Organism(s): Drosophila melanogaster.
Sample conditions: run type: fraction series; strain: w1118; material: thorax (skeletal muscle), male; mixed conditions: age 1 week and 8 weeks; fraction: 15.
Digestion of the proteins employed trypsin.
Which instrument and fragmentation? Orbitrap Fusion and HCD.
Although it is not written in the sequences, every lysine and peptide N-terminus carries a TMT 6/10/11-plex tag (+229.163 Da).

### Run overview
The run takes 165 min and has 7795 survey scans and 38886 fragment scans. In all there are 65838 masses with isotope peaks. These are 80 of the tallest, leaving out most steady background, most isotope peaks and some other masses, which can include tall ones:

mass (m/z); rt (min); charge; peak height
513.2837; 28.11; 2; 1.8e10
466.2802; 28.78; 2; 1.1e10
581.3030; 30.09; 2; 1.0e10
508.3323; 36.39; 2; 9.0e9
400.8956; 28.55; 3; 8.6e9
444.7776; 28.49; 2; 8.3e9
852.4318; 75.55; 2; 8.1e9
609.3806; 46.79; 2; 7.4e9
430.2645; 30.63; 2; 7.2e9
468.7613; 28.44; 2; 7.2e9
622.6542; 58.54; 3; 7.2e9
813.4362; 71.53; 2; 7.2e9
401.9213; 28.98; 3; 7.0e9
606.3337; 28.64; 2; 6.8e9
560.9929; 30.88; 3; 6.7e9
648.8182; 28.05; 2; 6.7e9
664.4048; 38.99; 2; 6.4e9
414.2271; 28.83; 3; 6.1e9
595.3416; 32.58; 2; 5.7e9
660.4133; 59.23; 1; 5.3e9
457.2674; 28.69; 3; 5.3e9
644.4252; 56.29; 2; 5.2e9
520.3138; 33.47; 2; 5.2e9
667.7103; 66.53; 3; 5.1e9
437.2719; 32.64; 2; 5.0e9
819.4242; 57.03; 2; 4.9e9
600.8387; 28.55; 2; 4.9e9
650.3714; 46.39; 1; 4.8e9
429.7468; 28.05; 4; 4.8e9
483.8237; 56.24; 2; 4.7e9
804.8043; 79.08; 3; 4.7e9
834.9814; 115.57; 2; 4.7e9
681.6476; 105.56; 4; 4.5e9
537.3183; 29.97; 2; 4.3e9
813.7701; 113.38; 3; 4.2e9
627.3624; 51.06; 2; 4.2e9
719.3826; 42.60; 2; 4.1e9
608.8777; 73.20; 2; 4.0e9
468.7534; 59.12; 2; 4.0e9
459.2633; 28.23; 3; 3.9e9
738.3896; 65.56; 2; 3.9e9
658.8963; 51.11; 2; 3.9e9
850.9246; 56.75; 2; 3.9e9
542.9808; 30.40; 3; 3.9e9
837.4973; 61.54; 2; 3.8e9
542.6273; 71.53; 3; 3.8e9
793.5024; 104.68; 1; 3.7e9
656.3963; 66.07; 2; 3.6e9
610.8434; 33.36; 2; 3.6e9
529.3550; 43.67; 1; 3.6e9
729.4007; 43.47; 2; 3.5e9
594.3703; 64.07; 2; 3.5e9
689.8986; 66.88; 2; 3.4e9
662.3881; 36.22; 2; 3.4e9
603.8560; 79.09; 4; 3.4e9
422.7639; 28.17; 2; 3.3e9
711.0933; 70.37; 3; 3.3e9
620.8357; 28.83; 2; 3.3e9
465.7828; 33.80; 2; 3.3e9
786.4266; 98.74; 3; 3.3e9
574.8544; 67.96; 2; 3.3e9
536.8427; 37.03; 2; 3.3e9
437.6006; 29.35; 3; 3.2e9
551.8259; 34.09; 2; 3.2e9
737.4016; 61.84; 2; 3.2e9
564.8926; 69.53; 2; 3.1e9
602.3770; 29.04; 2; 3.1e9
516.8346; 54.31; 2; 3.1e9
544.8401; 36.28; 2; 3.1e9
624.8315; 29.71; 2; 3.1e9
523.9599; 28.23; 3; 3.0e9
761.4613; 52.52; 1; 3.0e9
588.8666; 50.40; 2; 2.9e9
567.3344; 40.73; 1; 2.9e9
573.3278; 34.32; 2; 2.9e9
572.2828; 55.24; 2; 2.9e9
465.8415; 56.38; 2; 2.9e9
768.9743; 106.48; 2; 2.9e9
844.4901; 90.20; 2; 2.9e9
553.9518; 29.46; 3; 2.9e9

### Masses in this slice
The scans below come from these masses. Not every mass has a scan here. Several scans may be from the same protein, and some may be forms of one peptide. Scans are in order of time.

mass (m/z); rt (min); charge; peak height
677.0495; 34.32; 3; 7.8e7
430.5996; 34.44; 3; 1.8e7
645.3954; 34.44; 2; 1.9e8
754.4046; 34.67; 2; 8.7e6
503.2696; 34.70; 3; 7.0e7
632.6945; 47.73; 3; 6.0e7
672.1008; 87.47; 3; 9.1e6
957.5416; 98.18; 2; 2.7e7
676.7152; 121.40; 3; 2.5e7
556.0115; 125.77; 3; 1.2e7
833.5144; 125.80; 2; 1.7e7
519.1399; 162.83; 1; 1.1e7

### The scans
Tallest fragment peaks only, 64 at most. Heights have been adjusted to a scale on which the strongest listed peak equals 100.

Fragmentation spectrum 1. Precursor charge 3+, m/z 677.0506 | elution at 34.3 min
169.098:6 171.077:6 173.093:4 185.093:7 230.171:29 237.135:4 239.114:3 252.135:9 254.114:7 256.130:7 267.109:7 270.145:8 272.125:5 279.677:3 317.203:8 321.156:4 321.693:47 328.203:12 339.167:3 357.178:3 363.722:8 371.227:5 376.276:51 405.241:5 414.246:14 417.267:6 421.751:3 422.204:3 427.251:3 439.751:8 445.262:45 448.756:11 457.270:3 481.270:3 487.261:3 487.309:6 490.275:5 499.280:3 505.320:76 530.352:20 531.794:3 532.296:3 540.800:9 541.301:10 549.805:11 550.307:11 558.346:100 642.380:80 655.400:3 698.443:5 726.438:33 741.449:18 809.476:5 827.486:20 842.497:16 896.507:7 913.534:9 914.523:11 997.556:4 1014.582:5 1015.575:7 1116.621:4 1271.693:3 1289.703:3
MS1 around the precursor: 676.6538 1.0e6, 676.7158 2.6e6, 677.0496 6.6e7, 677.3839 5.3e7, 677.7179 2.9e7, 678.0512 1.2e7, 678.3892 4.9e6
Peaks accounted for: 376.276 y1 +K, 505.320 y2 +E, 642.380 y3 +H, 321.693 y3++, 741.449 y4 +V, 371.227 y4++, 842.497 y5 +T, 421.751 y5++, 913.534 y6 +A, 457.270 y6++, 1014.582 y7 +T, 317.203 b1 +S, 445.262 b2 +Q, 558.346 b3 +L, 655.400 b4 +P, 726.438 b5 +A, 827.486 b6 +T, 914.523 b7 +S, 1015.575 b8 +T, 1116.621 b9 +T, 487.309 y2-H2O, 448.756 y6-NH3++, 499.280 y7-NH3++, 549.805 y8-NH3++, 427.251 b2-H2O, 809.476 b6-H2O, 896.507 b7-H2O, 997.556 b8-H2O, 417.267 a2, 530.352 a3, 698.443 a5, 169.098 internal PA, 173.093 internal AT, 237.135 internal VH, 239.114 internal HE-CO, 252.135 internal PAT-H2O, 267.109 internal HE, 270.145 internal PAT, 357.178 internal PATS, 230.171 tag ion, 550.307 y8-NH3++ 13C
Leading candidate: SQLPATSTTATVHEK (prob. 0.99)

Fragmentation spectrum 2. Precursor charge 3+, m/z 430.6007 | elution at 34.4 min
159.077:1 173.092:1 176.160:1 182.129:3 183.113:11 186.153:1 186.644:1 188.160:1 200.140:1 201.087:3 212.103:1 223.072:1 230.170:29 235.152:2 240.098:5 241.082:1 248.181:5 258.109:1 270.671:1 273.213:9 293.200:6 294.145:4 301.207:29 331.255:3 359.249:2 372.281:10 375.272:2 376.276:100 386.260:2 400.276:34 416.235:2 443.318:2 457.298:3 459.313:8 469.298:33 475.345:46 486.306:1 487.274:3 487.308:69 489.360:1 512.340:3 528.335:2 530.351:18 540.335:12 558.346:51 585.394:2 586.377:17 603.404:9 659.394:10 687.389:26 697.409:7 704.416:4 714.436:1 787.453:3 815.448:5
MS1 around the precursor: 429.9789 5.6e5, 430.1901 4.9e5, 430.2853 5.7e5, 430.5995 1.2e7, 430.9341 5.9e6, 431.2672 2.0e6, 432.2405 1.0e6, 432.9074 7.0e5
Peaks accounted for: 376.276 y1 +K, 475.345 y2 +V, 603.404 y3 +Q, 301.207 b1 +A, 400.276 b2 +V, 487.308 b3 +S, 558.346 b4 +A, 687.389 b5 +E, 815.448 b6 +Q, 359.249 y1-NH3, 585.394 y3-H2O, 586.377 y3-NH3, 714.436 y4-H2O, 469.298 b3-H2O, 540.335 b4-H2O, 273.213 a1, 372.281 a2, 459.313 a3, 530.351 a4, 659.394 a5, 787.453 a6, 159.077 internal SA, 173.092 internal AE-CO, 201.087 internal AE, 240.098 internal EQ-H2O, 258.109 internal EQ, 230.170 tag ion
Leading candidate: AVSAEQVK (prob. 0.99)

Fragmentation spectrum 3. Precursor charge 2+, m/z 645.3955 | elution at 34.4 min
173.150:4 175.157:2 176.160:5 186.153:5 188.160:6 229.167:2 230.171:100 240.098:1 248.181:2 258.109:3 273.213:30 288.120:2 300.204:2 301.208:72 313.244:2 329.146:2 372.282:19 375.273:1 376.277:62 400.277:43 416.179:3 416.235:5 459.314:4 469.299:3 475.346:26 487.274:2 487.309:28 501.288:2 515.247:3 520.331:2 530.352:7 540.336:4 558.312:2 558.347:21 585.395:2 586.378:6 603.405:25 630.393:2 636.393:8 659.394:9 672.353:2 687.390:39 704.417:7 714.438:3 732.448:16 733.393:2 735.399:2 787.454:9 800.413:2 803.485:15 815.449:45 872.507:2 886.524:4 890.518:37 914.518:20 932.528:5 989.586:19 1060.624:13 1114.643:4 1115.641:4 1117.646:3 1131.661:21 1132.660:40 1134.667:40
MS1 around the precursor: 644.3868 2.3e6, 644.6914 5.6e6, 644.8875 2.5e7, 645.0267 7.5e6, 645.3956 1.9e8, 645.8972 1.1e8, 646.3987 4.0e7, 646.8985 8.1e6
Same neutral mass as scan 2, at another charge and at about the same time. Recurring here: scan 2's b2, b3, b4, b5, b6, y1, y2 and y3.
Peaks accounted for: 376.277 y1 +K, 475.346 y2 +V, 603.405 y3 +Q, 732.448 y4 +E, 803.485 y5 +A, 890.518 y6 +S, 989.586 y7 +V, 301.208 b1 +A, 400.277 b2 +V, 487.309 b3 +S, 558.347 b4 +A, 687.390 b5 +E, 815.449 b6 +Q, 914.518 b7 +V, 585.395 y3-H2O, 586.378 y3-NH3, 714.438 y4-H2O, 872.507 y6-H2O, 469.299 b3-H2O, 540.336 b4-H2O, 273.213 a1, 372.282 a2, 459.314 a3, 530.352 a4, 659.394 a5, 787.454 a6, 886.524 a7, 636.393 parent-H2O++, 240.098 internal EQ-H2O, 258.109 internal EQ, 288.120 internal SAE, 329.146 internal AEQ, 416.179 internal SAEQ, 230.171 tag ion
Leading candidate: AVSAEQVK (prob. 0.99)

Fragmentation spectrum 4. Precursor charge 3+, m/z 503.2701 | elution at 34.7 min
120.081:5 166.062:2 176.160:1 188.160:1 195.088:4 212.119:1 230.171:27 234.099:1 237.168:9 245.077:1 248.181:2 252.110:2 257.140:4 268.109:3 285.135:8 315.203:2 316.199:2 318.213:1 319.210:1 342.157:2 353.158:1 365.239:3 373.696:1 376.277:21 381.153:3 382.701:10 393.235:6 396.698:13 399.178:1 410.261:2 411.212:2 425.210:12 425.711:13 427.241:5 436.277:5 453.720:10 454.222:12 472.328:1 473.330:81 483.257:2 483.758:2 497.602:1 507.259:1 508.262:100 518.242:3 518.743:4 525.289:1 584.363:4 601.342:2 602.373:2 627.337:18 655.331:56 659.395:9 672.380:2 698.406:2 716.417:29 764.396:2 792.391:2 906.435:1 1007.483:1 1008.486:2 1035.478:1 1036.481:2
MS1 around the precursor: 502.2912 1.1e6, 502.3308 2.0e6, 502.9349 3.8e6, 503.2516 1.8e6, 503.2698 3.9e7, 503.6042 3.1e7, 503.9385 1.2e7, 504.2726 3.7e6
Peaks accounted for: 376.277 y1 +K, 473.330 y2 +P, 237.168 y2++, 602.373 y3 +E, 659.395 y4 +G, 716.417 y5 +G, 427.241 y6++ +H, 393.235 b1 +Y, 508.262 b2 +D, 655.331 b3 +F, 792.391 b4 +H, 396.698 b4++, 425.210 b5++ +G, 906.435 b6 +G, 453.720 b6++, 1035.478 b7 +E, 518.242 b7++, 584.363 y3-H2O, 698.406 y5-H2O, 365.239 a1, 627.337 a3, 764.396 a4, 1007.483 a7, 195.088 internal HG, 252.110 internal HGG, 257.140 internal FH-CO, 285.135 internal FH, 342.157 internal FHG, 381.153 internal HGGE, 399.178 internal FHGG, 120.081 immonium F, 230.171 tag ion, 425.711 b5++ 13C, 454.222 b6++ 13C
Leading candidate: YDFHGGEPK (prob. 0.99)

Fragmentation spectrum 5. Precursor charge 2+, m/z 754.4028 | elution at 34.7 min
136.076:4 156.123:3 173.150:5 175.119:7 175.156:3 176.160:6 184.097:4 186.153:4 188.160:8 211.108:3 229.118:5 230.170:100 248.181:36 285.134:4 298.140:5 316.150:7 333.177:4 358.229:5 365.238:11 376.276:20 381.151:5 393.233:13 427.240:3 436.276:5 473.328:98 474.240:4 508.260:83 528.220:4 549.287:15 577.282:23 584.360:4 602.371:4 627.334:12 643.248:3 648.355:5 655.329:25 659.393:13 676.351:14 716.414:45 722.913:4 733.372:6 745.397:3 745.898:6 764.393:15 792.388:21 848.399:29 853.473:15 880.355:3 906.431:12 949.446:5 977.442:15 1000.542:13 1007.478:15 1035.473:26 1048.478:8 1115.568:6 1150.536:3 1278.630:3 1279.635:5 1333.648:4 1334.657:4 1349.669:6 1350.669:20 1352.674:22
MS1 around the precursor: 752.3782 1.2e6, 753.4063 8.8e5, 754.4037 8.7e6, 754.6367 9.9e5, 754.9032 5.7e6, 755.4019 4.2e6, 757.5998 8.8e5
The same neutral mass as scan 4, in a different charge state and at about the same time. The peaks in common include scan 4's b6, b7, y1, y2, y3, y4, y5 and y6++.
Peaks accounted for: 376.276 y1 +K, 473.328 y2 +P, 602.371 y3 +E, 659.393 y4 +G, 716.414 y5 +G, 853.473 y6 +H, 427.240 y6++, 1000.542 y7 +F, 1115.568 y8 +D, 393.233 b1 +Y, 508.260 b2 +D, 655.329 b3 +F, 792.388 b4 +H, 906.431 b6 +GG, 1035.473 b7 +E, 584.360 y3-H2O, 549.287 y8-H2O++, 365.238 a1, 627.334 a3, 764.393 a4, 1007.478 a7, 745.397 parent-H2O++, 285.134 internal FH, 381.151 internal HGGE, 136.076 immonium Y, 230.170 tag ion, 745.898 parent-H2O++ 13C
Leading candidate: YDFHGGEPK (prob. 0.99)

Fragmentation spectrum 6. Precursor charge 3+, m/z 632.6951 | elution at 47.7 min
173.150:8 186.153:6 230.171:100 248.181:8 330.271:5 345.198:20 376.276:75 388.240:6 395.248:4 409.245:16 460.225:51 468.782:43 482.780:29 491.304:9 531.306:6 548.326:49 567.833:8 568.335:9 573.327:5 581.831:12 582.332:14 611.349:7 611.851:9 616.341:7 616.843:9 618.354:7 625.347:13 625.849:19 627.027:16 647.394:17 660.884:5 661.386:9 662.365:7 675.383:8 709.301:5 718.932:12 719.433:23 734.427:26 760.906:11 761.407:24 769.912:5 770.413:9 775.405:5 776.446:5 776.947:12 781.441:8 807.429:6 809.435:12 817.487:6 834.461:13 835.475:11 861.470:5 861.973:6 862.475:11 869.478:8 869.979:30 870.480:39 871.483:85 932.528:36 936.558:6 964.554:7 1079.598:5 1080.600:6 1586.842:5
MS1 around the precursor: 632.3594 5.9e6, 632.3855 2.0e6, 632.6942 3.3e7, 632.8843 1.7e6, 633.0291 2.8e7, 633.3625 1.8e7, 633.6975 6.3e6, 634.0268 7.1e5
Peaks accounted for: 376.276 y1 +K, 491.304 y2 +D, 548.326 y3 +G, 647.394 y4 +V, 734.427 y5 +S, 835.475 y6 +T, 932.528 y7 +P, 1079.598 y8 +F, 718.932 y9++ +K, 776.446 y10++ +D, 345.198 b1 +D, 460.225 b2 +D, 817.487 b3 +K, 409.245 b3++, 964.554 b4 +F, 482.780 b4++, 531.306 b5++ +P, 581.831 b6++ +T, 625.347 b7++ +S, 760.906 b10++ +VGD, 616.341 b7-H2O++, 936.558 a4, 230.171 tag ion, 582.332 b6++ 13C, 616.843 b7-H2O++ 13C, 625.849 b7++ 13C, 1080.600 y8 13C
Leading candidate: DDKFPTSVGDK (prob. 0.99)

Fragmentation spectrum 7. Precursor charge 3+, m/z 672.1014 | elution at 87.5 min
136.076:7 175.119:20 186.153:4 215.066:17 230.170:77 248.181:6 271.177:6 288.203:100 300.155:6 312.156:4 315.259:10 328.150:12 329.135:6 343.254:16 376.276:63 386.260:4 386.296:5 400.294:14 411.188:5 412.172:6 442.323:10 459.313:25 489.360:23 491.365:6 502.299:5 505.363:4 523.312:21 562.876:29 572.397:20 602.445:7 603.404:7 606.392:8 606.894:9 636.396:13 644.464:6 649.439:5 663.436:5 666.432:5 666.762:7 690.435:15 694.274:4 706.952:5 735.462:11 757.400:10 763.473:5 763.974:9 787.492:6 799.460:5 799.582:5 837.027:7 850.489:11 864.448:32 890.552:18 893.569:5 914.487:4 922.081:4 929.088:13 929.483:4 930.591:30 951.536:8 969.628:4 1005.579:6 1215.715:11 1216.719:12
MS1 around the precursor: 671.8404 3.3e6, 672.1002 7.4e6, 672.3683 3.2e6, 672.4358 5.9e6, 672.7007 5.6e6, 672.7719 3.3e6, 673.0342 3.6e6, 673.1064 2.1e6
Peaks accounted for: 376.276 y1 +K, 489.360 y2 +L, 603.404 y3 +N, 690.435 y4 +S, 890.552 y6 +SL, 1005.579 y7 +D, 1215.715 y9 +PI, 343.254 b1 +I, 442.323 b2 +V, 799.582 b3 +K, 400.294 b3++, 505.363 b5++ +PI, 562.876 b6++ +D, 606.392 b7++ +S, 763.473 b10++ +LSN, 315.259 a1, 666.432 parent-NH3+++, 230.170 tag ion, 606.894 b7++ 13C, 666.762 parent-NH3+++ 13C, 1216.719 y9 13C
Leading candidate: IVKPIDSLSNLK (prob. 0.99)

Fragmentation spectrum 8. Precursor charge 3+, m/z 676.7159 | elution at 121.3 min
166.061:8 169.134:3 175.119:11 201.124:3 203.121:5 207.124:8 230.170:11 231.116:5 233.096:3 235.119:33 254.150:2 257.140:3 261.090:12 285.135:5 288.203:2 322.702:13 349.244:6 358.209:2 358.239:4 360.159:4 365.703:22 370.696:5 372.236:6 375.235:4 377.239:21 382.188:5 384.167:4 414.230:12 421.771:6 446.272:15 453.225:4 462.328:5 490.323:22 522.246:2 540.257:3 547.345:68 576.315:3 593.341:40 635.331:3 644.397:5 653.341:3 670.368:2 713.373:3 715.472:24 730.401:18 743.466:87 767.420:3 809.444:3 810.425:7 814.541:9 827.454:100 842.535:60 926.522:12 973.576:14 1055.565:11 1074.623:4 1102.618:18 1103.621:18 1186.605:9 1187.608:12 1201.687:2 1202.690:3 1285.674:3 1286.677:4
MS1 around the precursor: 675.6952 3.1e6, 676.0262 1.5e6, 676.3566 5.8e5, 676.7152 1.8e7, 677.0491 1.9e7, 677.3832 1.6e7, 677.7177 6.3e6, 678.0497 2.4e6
Peaks accounted for: 175.119 y1 +R, 288.203 y2 +L, 375.235 y3 +S, 446.272 y4 +A, 593.341 y5 +F, 730.401 y6 +H, 365.703 y6++, 827.454 y7 +P, 414.230 y7++, 926.522 y8 +V, 1055.565 y9 +E, 1186.605 y10 +M, 1285.674 y11 +V, 377.239 b1 +F, 490.323 b2 +I, 547.345 b3 +G, 644.397 b4 +P, 743.466 b5 +V, 842.535 b6 +V, 973.576 b7 +M, 1102.618 b8 +E, 1201.687 b9 +V, 358.209 y3-NH3, 576.315 y5-NH3, 713.373 y6-NH3, 809.444 y7-H2O, 810.425 y7-NH3, 349.244 a1, 462.328 a2, 715.472 a5, 814.541 a6, 1074.623 a8, 201.124 internal SL, 203.121 internal VM-CO, 207.124 internal PH-CO, 231.116 internal VM, 233.096 internal ME-CO, 235.119 internal PH, 254.150 internal GPV, 257.140 internal HF-CO, 261.090 internal ME, 285.135 internal HF, 360.159 internal VME, 382.188 internal PHF, 453.225 internal PHFA, 540.257 internal PHFAS, 653.341 internal PHFASL, 230.170 tag ion, 1103.621 b8 13C, 1187.608 y10 13C, 1202.690 b9 13C, 1286.677 y11 13C
Leading candidate: FIGPVVMEVPHFASLR (prob. 0.99)

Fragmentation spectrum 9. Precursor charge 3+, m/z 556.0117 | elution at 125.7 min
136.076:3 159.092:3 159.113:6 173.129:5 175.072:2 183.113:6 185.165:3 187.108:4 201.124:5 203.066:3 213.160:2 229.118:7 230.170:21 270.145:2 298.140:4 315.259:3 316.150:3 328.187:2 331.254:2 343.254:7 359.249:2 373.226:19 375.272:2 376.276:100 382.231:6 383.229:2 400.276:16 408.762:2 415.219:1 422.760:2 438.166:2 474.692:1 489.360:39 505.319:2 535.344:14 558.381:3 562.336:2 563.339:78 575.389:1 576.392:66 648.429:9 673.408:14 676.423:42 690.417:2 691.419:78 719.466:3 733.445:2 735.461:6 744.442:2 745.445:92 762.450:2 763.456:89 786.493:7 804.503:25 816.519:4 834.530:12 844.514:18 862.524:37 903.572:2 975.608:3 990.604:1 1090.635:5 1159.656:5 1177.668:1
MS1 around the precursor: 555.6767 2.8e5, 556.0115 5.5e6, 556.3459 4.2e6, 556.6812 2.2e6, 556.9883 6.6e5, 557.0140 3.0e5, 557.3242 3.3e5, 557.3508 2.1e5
Peaks accounted for: 376.276 y1 +K, 489.360 y2 +L, 576.392 y3 +S, 691.419 y4 +D, 804.503 y5 +L, 903.572 y6 +V, 990.604 y7 +S, 343.254 b1 +L, 400.276 b2 +G, 563.339 b3 +Y, 676.423 b4 +I, 763.456 b5 +S, 862.524 b6 +V, 975.608 b7 +L, 1090.635 b8 +D, 1177.668 b9 +S, 359.249 y1-NH3, 558.381 y3-H2O, 673.408 y4-H2O, 786.493 y5-H2O, 745.445 b5-H2O, 844.514 b6-H2O, 1159.656 b9-H2O, 315.259 a1, 535.344 a3, 648.429 a4, 735.461 a5, 834.530 a6, 159.113 internal SV-CO, 173.129 internal IS-CO, 175.072 internal DS-CO, 183.113 internal IS-H2O, 185.165 internal VL-CO, 187.108 internal SV, 201.124 internal IS, 203.066 internal DS, 213.160 internal VL, 229.118 internal LD, 298.140 internal LDS-H2O, 316.150 internal LDS, 328.187 internal VLD, 415.219 internal SVLD, 136.076 immonium Y, 230.170 tag ion
Leading candidate: LGYISVLDSLK (prob. 0.99)

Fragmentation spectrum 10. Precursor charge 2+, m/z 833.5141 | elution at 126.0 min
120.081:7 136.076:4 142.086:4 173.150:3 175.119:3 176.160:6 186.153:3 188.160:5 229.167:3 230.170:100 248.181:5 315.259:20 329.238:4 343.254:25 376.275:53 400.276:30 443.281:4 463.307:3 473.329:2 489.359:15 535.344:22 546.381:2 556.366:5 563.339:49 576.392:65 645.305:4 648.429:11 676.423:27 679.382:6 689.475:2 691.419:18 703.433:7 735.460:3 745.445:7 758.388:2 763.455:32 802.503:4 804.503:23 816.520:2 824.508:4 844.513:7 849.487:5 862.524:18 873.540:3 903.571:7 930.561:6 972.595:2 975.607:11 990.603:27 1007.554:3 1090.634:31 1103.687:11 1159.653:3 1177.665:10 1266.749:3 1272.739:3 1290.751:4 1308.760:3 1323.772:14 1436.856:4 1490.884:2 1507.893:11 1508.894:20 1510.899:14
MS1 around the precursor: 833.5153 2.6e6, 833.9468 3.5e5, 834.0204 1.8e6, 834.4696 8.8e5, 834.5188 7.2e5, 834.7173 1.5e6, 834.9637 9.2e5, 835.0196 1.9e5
The same neutral mass as scan 9, at another charge and at about the same time. Recurring here: that scan's b9, y1, y2, y3, y4, y5, y6 and y7.
Peaks accounted for: 376.275 y1 +K, 489.359 y2 +L, 576.392 y3 +S, 691.419 y4 +D, 804.503 y5 +L, 903.571 y6 +V, 990.603 y7 +S, 1103.687 y8 +I, 1266.749 y9 +Y, 1323.772 y10 +G, 343.254 b1 +L, 400.276 b2 +G, 563.339 b3 +Y, 676.423 b4 +I, 763.455 b5 +S, 862.524 b6 +V, 975.607 b7 +L, 1090.634 b8 +D, 1177.665 b9 +S, 1290.751 b10 +L, 443.281 y6-H2O++, 972.595 y7-H2O, 745.445 b5-H2O, 844.513 b6-H2O, 1159.653 b9-H2O, 1272.739 b10-H2O, 315.259 a1, 535.344 a3, 648.429 a4, 735.460 a5, 824.508 parent-H2O++, 136.076 immonium Y, 230.170 tag ion
Leading candidate: LGYISVLDSLK (prob. 0.99)

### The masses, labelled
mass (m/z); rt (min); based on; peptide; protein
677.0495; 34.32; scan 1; SQLPATSTTATVHEK; Ank2
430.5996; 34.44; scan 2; AVSAEQVK; Ank2
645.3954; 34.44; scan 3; AVSAEQVK; Ank2
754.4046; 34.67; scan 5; YDFHGGEPK; Ank2
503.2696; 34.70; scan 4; YDFHGGEPK; Ank2
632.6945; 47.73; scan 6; DDKFPTSVGDK; Ank2
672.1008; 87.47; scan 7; IVKPIDSLSNLK; Ank2
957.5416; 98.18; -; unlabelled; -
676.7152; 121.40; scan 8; FIGPVVMEVPHFASLR; Ank2
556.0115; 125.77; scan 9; LGYISVLDSLK; Ank2
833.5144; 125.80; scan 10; LGYISVLDSLK; Ank2
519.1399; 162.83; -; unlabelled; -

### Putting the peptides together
- Scans 1, 2, 3, 4, 5, 6, 7, 8, 9 and 10: 7 peptides of Ankyrin 2, isoform U (Ank2, M9MRX4). These scans cover residues 776-786, 1000-1015, 1723-1737, 1817-1824, 1848-1856, 3280-3290 and 5512-5523 of its 13559 residues.